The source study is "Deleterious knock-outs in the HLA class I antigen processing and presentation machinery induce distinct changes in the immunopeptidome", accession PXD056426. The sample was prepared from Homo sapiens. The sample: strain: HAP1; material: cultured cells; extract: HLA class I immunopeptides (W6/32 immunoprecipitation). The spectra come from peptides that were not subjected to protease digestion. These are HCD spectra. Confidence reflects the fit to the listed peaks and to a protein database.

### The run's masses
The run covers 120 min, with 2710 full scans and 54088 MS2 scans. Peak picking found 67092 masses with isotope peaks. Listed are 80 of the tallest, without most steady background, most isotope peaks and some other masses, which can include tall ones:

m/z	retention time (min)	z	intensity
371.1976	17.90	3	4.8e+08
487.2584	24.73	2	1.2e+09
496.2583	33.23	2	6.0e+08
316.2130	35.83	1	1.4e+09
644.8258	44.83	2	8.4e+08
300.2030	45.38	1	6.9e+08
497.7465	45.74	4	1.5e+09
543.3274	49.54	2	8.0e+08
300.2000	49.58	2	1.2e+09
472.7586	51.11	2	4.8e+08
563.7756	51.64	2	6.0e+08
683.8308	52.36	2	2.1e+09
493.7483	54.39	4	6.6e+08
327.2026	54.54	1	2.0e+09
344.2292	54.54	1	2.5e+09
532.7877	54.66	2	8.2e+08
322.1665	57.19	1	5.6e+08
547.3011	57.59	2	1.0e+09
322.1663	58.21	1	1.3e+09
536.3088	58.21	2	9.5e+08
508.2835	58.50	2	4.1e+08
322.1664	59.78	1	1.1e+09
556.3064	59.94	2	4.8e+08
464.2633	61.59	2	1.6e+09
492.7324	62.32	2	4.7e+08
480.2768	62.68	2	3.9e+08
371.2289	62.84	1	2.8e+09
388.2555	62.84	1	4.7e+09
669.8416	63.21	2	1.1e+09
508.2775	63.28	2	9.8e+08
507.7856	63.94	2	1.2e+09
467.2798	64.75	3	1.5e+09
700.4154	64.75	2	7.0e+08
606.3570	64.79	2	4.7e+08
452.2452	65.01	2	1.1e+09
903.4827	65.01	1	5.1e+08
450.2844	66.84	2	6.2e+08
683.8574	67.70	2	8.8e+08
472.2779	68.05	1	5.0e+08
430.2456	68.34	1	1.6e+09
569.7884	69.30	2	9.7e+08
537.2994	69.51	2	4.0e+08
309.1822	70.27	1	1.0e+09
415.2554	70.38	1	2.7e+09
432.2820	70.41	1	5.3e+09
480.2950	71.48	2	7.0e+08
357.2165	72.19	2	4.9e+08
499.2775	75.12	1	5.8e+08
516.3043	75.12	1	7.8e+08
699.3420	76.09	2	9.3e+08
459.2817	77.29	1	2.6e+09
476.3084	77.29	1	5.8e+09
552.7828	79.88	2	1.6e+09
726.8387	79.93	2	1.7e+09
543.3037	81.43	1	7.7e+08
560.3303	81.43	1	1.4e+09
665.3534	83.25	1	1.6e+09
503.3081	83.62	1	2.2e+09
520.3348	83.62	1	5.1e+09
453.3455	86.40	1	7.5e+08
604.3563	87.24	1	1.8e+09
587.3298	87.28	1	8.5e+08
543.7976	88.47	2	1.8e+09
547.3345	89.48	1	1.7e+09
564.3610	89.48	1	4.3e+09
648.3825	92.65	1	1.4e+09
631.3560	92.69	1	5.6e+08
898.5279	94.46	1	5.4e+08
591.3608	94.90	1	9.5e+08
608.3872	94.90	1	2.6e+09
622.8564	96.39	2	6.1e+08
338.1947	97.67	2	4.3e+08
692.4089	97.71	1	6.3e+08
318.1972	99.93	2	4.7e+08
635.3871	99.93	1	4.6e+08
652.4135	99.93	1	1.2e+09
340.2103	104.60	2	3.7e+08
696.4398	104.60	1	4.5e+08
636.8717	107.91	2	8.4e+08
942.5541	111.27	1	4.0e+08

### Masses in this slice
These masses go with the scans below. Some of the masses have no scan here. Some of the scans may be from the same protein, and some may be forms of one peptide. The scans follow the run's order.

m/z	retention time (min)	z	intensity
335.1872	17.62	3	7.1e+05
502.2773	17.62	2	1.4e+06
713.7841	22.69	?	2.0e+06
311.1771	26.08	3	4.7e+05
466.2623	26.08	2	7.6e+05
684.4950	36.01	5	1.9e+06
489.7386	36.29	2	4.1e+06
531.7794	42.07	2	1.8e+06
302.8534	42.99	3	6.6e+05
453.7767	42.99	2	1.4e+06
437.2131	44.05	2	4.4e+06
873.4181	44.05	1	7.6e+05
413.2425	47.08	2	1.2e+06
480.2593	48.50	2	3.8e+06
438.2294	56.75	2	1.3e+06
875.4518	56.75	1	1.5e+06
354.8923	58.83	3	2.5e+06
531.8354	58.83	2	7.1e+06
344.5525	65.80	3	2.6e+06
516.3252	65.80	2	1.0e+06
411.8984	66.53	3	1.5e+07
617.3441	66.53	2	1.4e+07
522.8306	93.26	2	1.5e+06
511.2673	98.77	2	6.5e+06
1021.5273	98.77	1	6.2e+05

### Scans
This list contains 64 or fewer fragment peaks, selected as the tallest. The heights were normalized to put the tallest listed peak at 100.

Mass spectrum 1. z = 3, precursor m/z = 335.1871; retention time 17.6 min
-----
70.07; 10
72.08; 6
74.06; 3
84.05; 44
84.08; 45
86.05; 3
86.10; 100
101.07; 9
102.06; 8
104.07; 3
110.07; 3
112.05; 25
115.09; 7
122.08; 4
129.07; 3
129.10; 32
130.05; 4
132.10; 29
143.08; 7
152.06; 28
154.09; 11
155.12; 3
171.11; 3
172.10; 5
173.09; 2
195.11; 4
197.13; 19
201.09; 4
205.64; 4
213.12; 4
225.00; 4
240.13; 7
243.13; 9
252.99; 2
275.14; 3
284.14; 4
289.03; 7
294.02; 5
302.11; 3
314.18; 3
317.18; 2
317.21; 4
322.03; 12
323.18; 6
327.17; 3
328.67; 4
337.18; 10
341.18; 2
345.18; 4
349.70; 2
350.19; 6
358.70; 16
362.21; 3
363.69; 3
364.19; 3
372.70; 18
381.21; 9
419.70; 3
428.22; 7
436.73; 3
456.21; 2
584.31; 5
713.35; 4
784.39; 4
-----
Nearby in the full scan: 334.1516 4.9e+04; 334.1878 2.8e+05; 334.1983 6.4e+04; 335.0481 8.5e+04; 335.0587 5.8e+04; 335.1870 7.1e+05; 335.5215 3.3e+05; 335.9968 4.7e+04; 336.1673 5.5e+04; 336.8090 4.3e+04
Hits:
* KESKEAAQL [firm]
Labelled peaks:
84.05 → imm E-H2O
84.08 → imm K-NH3
86.10 → imm L/I
101.07 → imm Q
102.06 → imm E
132.10 → y1+
173.09 → b3++
240.13 → b2-H2O+
243.13 → y2-NH3+
317.18 → a3+
327.17 → b3-H2O+
328.67 → b6-NH3++
337.18 → b6++
345.18 → b3+
363.69 → b7-H2O++
364.19 → b7-NH3++
372.70 → b7++
428.22 → b8-NH3++
436.73 → b8++
584.31 → b5-H2O+

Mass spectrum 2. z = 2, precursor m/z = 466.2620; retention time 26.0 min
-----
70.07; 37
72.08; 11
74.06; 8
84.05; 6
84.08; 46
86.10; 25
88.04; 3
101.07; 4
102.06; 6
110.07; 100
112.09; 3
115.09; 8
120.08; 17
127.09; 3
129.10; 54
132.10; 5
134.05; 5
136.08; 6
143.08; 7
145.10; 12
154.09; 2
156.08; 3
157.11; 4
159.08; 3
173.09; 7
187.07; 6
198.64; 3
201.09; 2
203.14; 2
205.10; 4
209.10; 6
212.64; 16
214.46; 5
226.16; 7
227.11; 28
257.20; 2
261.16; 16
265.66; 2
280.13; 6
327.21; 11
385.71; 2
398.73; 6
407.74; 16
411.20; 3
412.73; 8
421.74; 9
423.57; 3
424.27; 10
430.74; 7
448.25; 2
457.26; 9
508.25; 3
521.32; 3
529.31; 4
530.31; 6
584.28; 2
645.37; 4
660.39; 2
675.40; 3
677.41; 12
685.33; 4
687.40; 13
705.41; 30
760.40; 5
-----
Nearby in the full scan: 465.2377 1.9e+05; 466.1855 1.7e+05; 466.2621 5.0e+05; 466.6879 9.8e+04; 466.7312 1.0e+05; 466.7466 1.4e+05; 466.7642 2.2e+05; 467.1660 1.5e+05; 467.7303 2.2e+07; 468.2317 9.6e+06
Hits:
* RLGPPPSHA [firm]
Labelled peaks:
70.07 → imm P
86.10 → imm L/I
110.07 → imm H
112.09 → imm R-NH3
209.10 → y2-H2O+
212.64 → b4++
227.11 → y2+
261.16 → b5++
327.21 → b3+
411.20 → y4+
412.73 → b8-H2O++
421.74 → b8++
424.27 → b4+
457.26 → prec-H2O++
508.25 → y5+
521.32 → b5+
677.41 → a7+
687.40 → b7-H2O+
705.41 → b7+

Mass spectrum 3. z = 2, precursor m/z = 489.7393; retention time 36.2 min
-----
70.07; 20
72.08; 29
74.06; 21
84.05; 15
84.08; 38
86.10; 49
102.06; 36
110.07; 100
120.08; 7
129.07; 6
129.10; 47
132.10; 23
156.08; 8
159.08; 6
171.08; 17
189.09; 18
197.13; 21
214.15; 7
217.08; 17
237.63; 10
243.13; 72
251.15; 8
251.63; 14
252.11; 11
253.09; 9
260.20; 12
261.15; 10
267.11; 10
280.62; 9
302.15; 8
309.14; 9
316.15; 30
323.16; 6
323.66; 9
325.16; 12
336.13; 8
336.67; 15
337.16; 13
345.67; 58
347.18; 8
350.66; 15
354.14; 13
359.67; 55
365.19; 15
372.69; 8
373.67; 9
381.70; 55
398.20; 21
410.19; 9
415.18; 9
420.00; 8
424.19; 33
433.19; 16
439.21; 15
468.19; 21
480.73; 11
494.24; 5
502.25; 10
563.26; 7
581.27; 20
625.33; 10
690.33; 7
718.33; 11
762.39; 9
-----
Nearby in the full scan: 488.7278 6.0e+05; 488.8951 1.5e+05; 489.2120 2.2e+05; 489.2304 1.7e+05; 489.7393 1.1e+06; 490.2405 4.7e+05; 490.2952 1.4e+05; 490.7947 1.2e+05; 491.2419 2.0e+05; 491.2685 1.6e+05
Hits:
* TDHNLHEL [firm]
Labelled peaks:
74.06 → a1+
84.05 → imm E-H2O
86.10 → imm L/I
102.06 → imm E
110.07 → imm H
132.10 → y1+
189.09 → a2+
217.08 → b2+
243.13 → y2-H2O+
251.15 → int(LH)
252.11 → int(HN)
253.09 → int(DH)
261.15 → y2+
267.11 → int(HE)
336.13 → b3-H2O+
350.66 → b6-H2O++
354.14 → b3+
359.67 → b6++
365.19 → int(HNL)
372.69 → y6-H2O++
381.70 → y6++
398.20 → y3+
415.18 → b7-H2O++
424.19 → b7++
439.21 → y7++
468.19 → b4+
480.73 → prec-H2O++
494.24 → int(NLHE)
502.25 → int(HNLH)
563.26 → b5-H2O+
581.27 → b5+
625.33 → y5+
690.33 → a6+
718.33 → b6+
762.39 → y6+

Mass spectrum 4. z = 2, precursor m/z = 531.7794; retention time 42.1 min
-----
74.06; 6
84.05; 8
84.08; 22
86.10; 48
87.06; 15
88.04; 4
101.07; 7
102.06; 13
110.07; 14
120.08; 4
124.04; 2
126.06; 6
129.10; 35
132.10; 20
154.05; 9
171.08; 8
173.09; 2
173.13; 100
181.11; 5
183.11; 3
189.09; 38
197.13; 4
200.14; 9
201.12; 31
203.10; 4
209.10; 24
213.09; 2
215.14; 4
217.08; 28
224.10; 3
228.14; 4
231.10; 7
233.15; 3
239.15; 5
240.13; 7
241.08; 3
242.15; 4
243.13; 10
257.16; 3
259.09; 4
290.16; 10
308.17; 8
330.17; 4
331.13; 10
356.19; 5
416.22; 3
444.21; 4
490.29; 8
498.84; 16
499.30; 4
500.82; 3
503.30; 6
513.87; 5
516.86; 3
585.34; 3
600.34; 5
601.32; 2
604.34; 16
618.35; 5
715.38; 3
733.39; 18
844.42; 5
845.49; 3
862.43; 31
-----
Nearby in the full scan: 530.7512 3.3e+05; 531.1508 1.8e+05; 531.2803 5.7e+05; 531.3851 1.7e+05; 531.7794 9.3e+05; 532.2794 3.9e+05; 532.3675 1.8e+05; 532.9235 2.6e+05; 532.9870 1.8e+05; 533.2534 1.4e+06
Hits:
* SLEETNRTL [firm]
Labelled peaks:
74.06 → imm T
84.05 → imm E-H2O
86.10 → imm L/I
87.06 → imm N
102.06 → imm E
132.10 → y1+
173.13 → a2+
183.11 → b2-H2O+
201.12 → b2+
203.10 → int(ET-CO)
213.09 → int(ET-H2O)
215.14 → y2-H2O+
231.10 → int(ET)
233.15 → y2+
241.08 → int(EE-H2O)
243.13 → int(LE)
259.09 → int(EE)
330.17 → b3+
503.30 → y4+
604.34 → y5+
715.38 → y6-H2O+
733.39 → y6+
844.42 → y7-H2O+
862.43 → y7+

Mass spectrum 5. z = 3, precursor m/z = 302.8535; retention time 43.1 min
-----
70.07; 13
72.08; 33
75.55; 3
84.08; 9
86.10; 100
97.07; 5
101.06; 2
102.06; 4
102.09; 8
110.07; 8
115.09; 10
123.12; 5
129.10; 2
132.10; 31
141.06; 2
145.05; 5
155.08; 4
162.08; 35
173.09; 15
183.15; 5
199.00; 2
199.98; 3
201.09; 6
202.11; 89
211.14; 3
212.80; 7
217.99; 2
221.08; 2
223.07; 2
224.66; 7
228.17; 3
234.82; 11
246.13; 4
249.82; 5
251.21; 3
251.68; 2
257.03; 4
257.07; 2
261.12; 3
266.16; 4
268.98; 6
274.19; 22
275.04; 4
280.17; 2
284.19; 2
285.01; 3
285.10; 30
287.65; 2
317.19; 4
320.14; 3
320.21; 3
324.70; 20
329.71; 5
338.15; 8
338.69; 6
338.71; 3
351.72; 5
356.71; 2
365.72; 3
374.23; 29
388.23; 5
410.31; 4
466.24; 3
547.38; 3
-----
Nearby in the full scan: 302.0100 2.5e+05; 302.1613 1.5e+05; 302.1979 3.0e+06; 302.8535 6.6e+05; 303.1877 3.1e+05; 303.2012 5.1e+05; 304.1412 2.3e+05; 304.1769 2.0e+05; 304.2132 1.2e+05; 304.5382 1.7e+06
Hits:
* AEHKPLVL [good]
Labelled peaks:
70.07 → imm P
72.08 → imm V
84.08 → imm K-NH3
86.10 → imm L/I
102.06 → imm E
110.07 → imm H
132.10 → y1+
173.09 → a2+
201.09 → b2+
320.14 → b3-H2O+
338.15 → b3+
338.69 → b6++
388.23 → b7++
466.24 → b4+

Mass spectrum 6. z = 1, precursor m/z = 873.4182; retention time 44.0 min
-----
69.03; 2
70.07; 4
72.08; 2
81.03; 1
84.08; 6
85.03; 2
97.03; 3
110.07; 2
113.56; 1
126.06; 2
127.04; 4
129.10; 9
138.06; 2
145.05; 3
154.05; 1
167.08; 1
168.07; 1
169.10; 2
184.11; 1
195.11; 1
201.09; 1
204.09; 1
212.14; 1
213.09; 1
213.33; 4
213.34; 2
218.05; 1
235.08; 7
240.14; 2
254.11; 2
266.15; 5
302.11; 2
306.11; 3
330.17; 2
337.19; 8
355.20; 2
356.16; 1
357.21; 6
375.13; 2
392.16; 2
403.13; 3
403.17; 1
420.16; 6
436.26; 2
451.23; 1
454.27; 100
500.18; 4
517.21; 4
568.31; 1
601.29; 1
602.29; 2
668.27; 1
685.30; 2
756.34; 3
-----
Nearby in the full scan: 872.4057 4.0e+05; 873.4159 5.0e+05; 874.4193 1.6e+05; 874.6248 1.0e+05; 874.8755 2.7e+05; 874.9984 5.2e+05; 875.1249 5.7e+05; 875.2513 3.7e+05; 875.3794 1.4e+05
Hits:
* SM[Oxidation]ANPPAAV [firm]
Labelled peaks:
70.07 → imm P
72.08 → imm V
169.10 → int(PA)
195.11 → int(PP)
235.08 → b2+
240.14 → int(PAA)
266.15 → int(PPA)
306.11 → b3+
337.19 → int(PPAA)
356.16 → b4-CH4SO+
357.21 → y4+
392.16 → a4+
403.13 → b4-NH3+
420.16 → b4+
454.27 → y5+
500.18 → b5-NH3+
517.21 → b5+
568.31 → y6+
668.27 → b7-NH3+
685.30 → b7+
756.34 → b8+

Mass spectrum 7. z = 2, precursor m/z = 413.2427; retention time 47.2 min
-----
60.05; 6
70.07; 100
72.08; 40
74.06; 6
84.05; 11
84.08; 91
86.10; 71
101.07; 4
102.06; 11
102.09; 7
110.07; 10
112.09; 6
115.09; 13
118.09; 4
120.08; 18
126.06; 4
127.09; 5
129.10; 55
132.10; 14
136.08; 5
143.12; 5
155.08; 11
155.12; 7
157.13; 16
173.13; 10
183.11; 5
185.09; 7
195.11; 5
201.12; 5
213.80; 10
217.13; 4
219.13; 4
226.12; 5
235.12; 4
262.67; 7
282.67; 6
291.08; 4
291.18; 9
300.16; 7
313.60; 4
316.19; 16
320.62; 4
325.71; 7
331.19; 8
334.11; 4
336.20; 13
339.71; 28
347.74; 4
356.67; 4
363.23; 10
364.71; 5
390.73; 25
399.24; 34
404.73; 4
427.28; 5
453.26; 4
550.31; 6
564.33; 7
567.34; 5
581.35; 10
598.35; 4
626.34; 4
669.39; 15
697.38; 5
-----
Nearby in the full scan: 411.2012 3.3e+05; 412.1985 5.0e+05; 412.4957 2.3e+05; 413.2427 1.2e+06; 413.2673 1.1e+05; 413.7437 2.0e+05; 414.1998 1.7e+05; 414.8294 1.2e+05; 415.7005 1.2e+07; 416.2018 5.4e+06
Hits: unknown

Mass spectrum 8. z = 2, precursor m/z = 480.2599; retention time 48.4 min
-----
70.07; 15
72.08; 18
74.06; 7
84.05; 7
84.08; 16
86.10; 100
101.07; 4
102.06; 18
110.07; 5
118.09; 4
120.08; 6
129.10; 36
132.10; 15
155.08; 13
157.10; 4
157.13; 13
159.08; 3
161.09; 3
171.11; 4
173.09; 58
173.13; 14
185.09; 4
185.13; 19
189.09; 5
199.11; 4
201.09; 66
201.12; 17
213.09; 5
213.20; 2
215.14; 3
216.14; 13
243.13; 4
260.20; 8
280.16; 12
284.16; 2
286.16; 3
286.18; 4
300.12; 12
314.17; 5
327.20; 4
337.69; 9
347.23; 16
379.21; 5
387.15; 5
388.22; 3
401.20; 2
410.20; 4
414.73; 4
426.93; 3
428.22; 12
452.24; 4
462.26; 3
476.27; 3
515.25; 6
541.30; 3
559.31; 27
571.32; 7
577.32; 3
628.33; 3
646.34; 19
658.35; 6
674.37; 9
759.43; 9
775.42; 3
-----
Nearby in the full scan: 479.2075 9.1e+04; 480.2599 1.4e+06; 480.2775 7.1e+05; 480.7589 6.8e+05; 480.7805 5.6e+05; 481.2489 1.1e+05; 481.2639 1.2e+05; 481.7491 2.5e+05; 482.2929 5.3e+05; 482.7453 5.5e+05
Hits:
* AEISPDSKL [firm]
Labelled peaks:
70.07 → imm P
84.05 → imm E-H2O
84.08 → imm K-NH3
86.10 → imm L/I
102.06 → imm E
132.10 → y1+
157.10 → int(SP-CO)
173.09 → a2+
173.13 → int(IS-CO)
185.09 → int(SP)
201.09 → b2+
201.12 → int(IS)
213.09 → int(PD)
215.14 → int(EI-CO)
216.14 → int(SK)
243.13 → int(EI)
260.20 → y2+
280.16 → y5++
286.18 → a3+
300.12 → int(SPD)
314.17 → b3+
347.23 → y3+
387.15 → int(SPDS)
401.20 → b4+
428.22 → int(PDSK)
462.26 → y4+
541.30 → y5-H2O+
559.31 → y5+
628.33 → y6-H2O+
646.34 → y6+
759.43 → y7+

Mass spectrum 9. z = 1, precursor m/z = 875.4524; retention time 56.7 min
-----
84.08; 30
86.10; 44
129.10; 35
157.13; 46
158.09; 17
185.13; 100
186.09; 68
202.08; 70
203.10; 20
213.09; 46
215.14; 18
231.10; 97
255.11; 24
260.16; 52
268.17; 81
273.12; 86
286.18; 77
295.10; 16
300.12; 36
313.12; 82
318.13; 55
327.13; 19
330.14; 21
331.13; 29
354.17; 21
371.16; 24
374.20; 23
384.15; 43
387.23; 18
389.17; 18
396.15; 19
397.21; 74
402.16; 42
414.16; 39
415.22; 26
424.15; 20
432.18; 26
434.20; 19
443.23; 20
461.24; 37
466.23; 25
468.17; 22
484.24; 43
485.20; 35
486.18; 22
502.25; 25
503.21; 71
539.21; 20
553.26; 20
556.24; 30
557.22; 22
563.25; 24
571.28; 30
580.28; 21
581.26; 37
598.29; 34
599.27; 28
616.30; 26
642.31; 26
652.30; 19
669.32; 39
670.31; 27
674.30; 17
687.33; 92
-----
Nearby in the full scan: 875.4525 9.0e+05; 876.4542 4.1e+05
Hits:
* ALTESNAGL [firm]
Labelled peaks:
86.10 → imm L/I
157.13 → a2+
185.13 → b2+
255.11 → int(SNA-H2O)
260.16 → y3+
273.12 → int(SNA)
286.18 → b3+
300.12 → int(TES-H2O)
313.12 → int(ESN-H2O)
318.13 → int(TES)
330.14 → int(SNAG)
331.13 → int(ESN)
374.20 → y4+
387.23 → a4+
397.21 → b4-H2O+
402.16 → int(ESNA)
415.22 → b4+
432.18 → int(TESN)
443.23 → y5-H2O+
461.24 → y5+
484.24 → b5-H2O+
502.25 → b5+
598.29 → b6-H2O+
599.27 → b6-NH3+
616.30 → b6+
669.32 → b7-H2O+
670.31 → b7-NH3+
674.30 → y7-NH3+
687.33 → b7+

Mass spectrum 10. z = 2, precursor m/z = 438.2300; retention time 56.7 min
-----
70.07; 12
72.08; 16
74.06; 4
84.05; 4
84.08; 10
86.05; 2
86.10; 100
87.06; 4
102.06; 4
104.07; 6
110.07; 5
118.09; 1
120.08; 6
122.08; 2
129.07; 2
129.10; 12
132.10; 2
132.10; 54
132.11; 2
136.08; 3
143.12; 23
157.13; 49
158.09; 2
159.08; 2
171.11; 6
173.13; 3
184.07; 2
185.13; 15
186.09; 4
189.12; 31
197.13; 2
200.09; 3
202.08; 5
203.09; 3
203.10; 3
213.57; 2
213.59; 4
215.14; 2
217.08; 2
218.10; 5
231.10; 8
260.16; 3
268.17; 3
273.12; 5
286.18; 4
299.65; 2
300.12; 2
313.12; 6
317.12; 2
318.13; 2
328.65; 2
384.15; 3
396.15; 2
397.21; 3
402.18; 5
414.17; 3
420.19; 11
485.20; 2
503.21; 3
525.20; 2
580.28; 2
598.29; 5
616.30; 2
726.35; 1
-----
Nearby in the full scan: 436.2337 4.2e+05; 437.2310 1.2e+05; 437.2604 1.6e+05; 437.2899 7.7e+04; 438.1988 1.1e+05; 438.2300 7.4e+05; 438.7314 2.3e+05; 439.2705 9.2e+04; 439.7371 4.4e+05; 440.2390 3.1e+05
Same neutral mass as scan 9, in a different charge state and at about the same time. Recurring here: scan 9's b2+, b3+, b6+ and y3+.
Hits:
* ALTESNAGL [firm]
Labelled peaks:
74.06 → imm T
84.05 → imm E-H2O
86.10 → imm L/I
87.06 → imm N
102.06 → imm E
129.07 → int(AG)
132.10 → y1+
157.13 → a2+
158.09 → int(NA-CO)
171.11 → y2-H2O+
184.07 → int(SN-H2O)
185.13 → b2+
186.09 → int(NA)
189.12 → y2+
197.13 → int(LT-H2O)
202.08 → int(SN)
203.10 → int(TE-CO)
215.14 → int(LT)
217.08 → int(ES)
231.10 → int(TE)
260.16 → y3+
268.17 → b3-H2O+
273.12 → int(SNA)
286.18 → b3+
300.12 → int(TES-H2O)
318.13 → int(TES)
397.21 → b4-H2O+
598.29 → b6-H2O+
616.30 → b6+
726.35 → b8-H2O+

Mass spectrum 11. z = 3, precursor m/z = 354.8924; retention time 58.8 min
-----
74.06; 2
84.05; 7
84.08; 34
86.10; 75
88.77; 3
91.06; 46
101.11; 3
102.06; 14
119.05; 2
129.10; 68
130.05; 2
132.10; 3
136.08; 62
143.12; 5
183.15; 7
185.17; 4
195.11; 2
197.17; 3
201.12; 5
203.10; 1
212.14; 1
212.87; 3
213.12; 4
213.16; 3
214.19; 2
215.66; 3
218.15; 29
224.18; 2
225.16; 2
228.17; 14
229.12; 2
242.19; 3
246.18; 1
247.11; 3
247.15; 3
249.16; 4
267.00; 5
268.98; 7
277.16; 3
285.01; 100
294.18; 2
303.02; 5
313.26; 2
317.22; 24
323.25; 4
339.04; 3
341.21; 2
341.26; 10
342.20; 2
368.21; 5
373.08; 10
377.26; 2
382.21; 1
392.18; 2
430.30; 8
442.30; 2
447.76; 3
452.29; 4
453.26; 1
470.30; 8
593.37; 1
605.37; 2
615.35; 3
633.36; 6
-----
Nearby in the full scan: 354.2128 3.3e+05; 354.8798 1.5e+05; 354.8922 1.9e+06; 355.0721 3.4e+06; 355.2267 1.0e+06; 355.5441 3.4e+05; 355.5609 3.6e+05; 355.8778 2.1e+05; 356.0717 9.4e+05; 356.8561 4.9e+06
Hits:
* KLVEYIVKA [firm]
Labelled peaks:
84.05 → imm E-H2O
84.08 → imm K-NH3
86.10 → imm L/I
101.11 → a1+
102.06 → imm E
136.08 → imm Y
201.12 → y2-NH3+
214.19 → a2+
215.66 → y4++
218.15 → y2+
224.18 → b2-H2O+
225.16 → b2-NH3+
242.19 → b2+
313.26 → a3+
317.22 → y3+
323.25 → b3-H2O+
341.26 → b3+
342.20 → int(LVE)
392.18 → int(VEY)
430.30 → y4+
442.30 → a4+
452.29 → b4-H2O+
470.30 → b4+
593.37 → y5+
605.37 → a5+
615.35 → b5-H2O+
633.36 → b5+

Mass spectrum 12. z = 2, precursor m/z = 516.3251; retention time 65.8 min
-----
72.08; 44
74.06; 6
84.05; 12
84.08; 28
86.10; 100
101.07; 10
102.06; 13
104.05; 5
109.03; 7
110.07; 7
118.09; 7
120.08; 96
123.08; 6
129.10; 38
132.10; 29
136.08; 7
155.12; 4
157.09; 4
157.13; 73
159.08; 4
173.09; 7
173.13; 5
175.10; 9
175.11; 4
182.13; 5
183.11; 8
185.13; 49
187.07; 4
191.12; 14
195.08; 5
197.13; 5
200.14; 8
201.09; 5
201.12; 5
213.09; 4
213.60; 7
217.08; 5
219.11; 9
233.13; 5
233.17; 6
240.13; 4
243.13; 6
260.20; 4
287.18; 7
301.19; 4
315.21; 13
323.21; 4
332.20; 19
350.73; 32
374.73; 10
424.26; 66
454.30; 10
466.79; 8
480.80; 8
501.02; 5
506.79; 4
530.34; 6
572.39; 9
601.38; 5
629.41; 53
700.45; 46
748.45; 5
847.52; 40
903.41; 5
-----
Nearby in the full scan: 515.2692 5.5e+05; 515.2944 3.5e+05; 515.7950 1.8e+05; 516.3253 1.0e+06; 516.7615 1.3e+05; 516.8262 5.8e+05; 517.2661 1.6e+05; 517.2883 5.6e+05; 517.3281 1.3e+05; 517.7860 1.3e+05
Hits:
* ALFAGGKLRV [firm]
Labelled peaks:
72.08 → imm V
84.08 → imm K-NH3
86.10 → imm L/I
118.09 → y1+
120.08 → imm F
157.13 → a2+
185.13 → b2+
191.12 → int(FA-CO)
219.11 → int(FA)
315.21 → y6++
332.20 → b3+
350.73 → y7++
424.26 → y8++
480.80 → y9++
572.39 → y5+
629.41 → y6+
700.45 → y7+
847.52 → y8+

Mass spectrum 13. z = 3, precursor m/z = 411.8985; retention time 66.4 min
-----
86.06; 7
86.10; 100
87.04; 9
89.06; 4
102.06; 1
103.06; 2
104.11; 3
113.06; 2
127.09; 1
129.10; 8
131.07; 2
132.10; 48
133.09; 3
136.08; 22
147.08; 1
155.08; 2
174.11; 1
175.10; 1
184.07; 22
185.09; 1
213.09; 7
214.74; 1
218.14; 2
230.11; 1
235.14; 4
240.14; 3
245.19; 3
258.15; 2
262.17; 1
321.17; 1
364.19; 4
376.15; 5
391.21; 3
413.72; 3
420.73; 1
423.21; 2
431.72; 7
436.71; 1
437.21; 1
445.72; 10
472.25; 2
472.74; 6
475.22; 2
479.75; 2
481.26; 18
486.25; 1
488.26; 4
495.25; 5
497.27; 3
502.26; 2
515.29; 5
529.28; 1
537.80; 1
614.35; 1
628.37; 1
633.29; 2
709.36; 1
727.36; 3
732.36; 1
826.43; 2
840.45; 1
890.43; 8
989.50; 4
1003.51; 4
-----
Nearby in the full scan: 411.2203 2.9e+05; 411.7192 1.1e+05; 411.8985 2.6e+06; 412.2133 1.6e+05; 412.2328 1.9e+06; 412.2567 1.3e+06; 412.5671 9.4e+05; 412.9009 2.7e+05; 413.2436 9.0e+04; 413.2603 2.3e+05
Hits:
* KEKEPDYVLL [firm]
Labelled peaks:
86.10 → imm L/I
102.06 → imm E
132.10 → y1+
136.08 → imm Y
185.09 → int(PD-CO)
213.09 → int(PD)
240.14 → b2-H2O+
245.19 → y2+
258.15 → b2+
364.19 → b6++
376.15 → int(PDY)
436.71 → b7-H2O++
437.21 → b7-NH3++
445.72 → b7++
475.22 → int(PDYV)
486.25 → b8-H2O++
495.25 → b8++
497.27 → b4-H2O+
515.29 → b4+
709.36 → b6-H2O+
727.36 → b6+
890.43 → b7+
989.50 → b8+

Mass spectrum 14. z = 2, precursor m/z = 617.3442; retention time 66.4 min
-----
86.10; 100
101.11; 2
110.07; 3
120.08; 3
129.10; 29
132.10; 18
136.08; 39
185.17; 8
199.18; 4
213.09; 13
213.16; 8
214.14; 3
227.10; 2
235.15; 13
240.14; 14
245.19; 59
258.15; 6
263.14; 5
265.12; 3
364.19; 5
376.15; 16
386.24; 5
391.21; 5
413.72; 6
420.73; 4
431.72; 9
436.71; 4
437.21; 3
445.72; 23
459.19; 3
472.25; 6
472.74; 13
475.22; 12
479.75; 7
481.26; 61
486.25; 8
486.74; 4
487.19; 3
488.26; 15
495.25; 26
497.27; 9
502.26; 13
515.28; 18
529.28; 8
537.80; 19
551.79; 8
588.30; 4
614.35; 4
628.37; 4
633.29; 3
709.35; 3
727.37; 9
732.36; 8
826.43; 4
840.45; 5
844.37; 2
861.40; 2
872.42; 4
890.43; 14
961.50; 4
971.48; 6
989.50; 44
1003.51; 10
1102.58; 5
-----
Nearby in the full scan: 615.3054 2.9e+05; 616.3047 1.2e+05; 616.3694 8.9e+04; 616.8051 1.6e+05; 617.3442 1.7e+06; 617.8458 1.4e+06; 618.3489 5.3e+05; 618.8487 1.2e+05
Same neutral mass as scan 13, at another charge and at about the same time. Recurring here: scan 13's b6+, b6++, b7+, b7++, b8+, b8++, y1+ and y2+.
Hits:
* KEKEPDYVLL [firm]
Labelled peaks:
86.10 → imm L/I
101.11 → a1+
132.10 → y1+
136.08 → imm Y
185.17 → int(VL-CO)
213.09 → int(PD)
213.16 → int(VL)
227.10 → int(EP)
235.15 → int(YV-CO)
240.14 → b2-H2O+
245.19 → y2+
258.15 → b2+
263.14 → int(YV)
364.19 → b6++
376.15 → int(PDY)
386.24 → b3+
436.71 → b7-H2O++
437.21 → b7-NH3++
445.72 → b7++
475.22 → int(PDYV)
486.25 → b8-H2O++
486.74 → b8-NH3++
495.25 → b8++
497.27 → b4-H2O+
515.28 → b4+
551.79 → b9++
588.30 → int(PDYVL)
709.35 → b6-H2O+
727.37 → b6+
872.42 → b7-H2O+
890.43 → b7+
961.50 → a8+
971.48 → b8-H2O+
989.50 → b8+
1102.58 → b9+

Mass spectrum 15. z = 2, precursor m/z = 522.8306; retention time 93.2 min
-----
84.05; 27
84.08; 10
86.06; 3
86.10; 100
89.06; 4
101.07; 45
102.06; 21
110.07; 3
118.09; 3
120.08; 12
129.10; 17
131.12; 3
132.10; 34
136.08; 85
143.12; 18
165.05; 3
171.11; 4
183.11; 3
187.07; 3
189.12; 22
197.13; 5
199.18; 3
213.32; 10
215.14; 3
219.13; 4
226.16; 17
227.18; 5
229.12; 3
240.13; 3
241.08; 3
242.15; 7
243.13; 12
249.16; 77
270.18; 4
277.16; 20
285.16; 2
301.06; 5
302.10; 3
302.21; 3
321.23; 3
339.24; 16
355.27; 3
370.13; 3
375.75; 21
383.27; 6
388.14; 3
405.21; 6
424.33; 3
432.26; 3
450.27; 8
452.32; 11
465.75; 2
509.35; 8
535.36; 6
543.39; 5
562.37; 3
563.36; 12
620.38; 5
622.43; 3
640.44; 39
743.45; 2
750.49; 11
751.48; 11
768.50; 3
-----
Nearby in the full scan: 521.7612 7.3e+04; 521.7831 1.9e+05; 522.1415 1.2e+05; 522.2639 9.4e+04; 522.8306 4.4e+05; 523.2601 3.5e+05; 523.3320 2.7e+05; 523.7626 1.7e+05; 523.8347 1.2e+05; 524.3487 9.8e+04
Hits:
* YLQPKLLGI [firm]
Labelled peaks:
84.05 → imm Q-NH3
84.08 → imm K-NH3
86.10 → imm L/I
101.07 → imm Q
132.10 → y1+
136.08 → imm Y
171.11 → y2-H2O+
189.12 → y2+
199.18 → int(LL-CO)
226.16 → int(PK)
227.18 → int(LL)
242.15 → int(LQ)
249.16 → a2+
277.16 → b2+
302.21 → y3+
339.24 → int(PKL)
355.27 → int(KLL)
405.21 → b3+
452.32 → int(PKLL)
509.35 → int(PKLLG)
543.39 → y5+
640.44 → y6+
743.45 → b6+
751.48 → y7-NH3+
768.50 → y7+

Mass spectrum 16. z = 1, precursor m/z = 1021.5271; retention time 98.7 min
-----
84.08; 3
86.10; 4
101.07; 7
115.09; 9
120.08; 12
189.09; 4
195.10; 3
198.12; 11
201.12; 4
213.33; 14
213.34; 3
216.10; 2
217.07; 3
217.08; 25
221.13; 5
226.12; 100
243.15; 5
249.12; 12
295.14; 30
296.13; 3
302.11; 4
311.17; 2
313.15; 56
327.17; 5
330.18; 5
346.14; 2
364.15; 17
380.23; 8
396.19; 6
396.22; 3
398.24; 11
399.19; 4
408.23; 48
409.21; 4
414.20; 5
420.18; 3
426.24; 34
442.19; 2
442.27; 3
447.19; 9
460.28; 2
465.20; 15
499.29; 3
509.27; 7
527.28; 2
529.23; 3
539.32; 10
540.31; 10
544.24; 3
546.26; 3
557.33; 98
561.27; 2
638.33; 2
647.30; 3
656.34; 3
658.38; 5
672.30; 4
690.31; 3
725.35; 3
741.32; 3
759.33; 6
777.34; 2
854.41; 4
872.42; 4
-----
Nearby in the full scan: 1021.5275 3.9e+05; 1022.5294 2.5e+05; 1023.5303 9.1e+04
Hits:
* SEFTPQSIL [firm]
Labelled peaks:
86.10 → imm L/I
101.07 → imm Q
120.08 → imm F
189.09 → a2+
217.08 → b2+
295.14 → int(PQS-H2O)
313.15 → int(PQS)
327.17 → int(TPQ)
364.15 → b3+
414.20 → int(TPQS)
426.24 → int(PQSI)
442.27 → y4-H2O+
447.19 → b4-H2O+
460.28 → y4+
465.20 → b4+
539.32 → y5-H2O+
540.31 → y5-NH3+
544.24 → b5-H2O+
557.33 → y5+
658.38 → y6+
672.30 → b6-H2O+
690.31 → b6+
759.33 → b7-H2O+
777.34 → b7+
872.42 → b8-H2O+

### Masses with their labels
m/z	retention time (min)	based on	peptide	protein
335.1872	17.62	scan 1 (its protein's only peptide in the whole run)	KESKEAAQL	AP1G2 (rests on one peptide)
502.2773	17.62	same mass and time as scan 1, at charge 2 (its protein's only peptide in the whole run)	KESKEAAQL	AP1G2 (rests on one peptide)
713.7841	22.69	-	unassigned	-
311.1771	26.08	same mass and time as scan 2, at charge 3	RLGPPPSHA	PWWP3A
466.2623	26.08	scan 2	RLGPPPSHA	PWWP3A
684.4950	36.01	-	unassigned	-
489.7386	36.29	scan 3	TDHNLHEL	IMP3
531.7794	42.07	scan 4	SLEETNRTL	ROCK2
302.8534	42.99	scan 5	AEHKPLVL	DYNC1H1
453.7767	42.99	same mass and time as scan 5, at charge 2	AEHKPLVL	DYNC1H1
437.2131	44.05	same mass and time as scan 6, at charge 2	SM[Oxidation]ANPPAAV	DYNC1H1
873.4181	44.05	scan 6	SM[Oxidation]ANPPAAV	DYNC1H1
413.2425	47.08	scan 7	unassigned	-
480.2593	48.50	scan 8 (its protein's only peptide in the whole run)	AEISPDSKL	TAF5L (rests on one peptide)
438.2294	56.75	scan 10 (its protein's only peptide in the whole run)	ALTESNAGL	IGSF1 (rests on one peptide)
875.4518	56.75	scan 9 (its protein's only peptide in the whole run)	ALTESNAGL	IGSF1 (rests on one peptide)
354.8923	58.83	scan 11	KLVEYIVKA	PWWP3A
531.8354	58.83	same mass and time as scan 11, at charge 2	KLVEYIVKA	PWWP3A
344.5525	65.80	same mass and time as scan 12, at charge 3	ALFAGGKLRV	TMED4
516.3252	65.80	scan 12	ALFAGGKLRV	TMED4
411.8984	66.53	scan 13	KEKEPDYVLL	STAU2
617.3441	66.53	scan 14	KEKEPDYVLL	STAU2
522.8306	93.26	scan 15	YLQPKLLGI	ATR
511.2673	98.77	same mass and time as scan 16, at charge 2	SEFTPQSIL	AHCTF1
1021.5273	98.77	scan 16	SEFTPQSIL	AHCTF1

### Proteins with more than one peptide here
- Scans 2 and 11: 2 peptides of PWWP domain-containing DNA repair factor 3A (PWWP3A, Q2TAK8). These scans cover residues 344-352 and 574-582 of its 710 residues.
- Scans 5 and 6: 2 peptides of Cytoplasmic dynein 1 heavy chain 1 (DYNC1H1, Q14204). These scans cover residues 2586-2593 and 3309-3317 of its 4646 residues.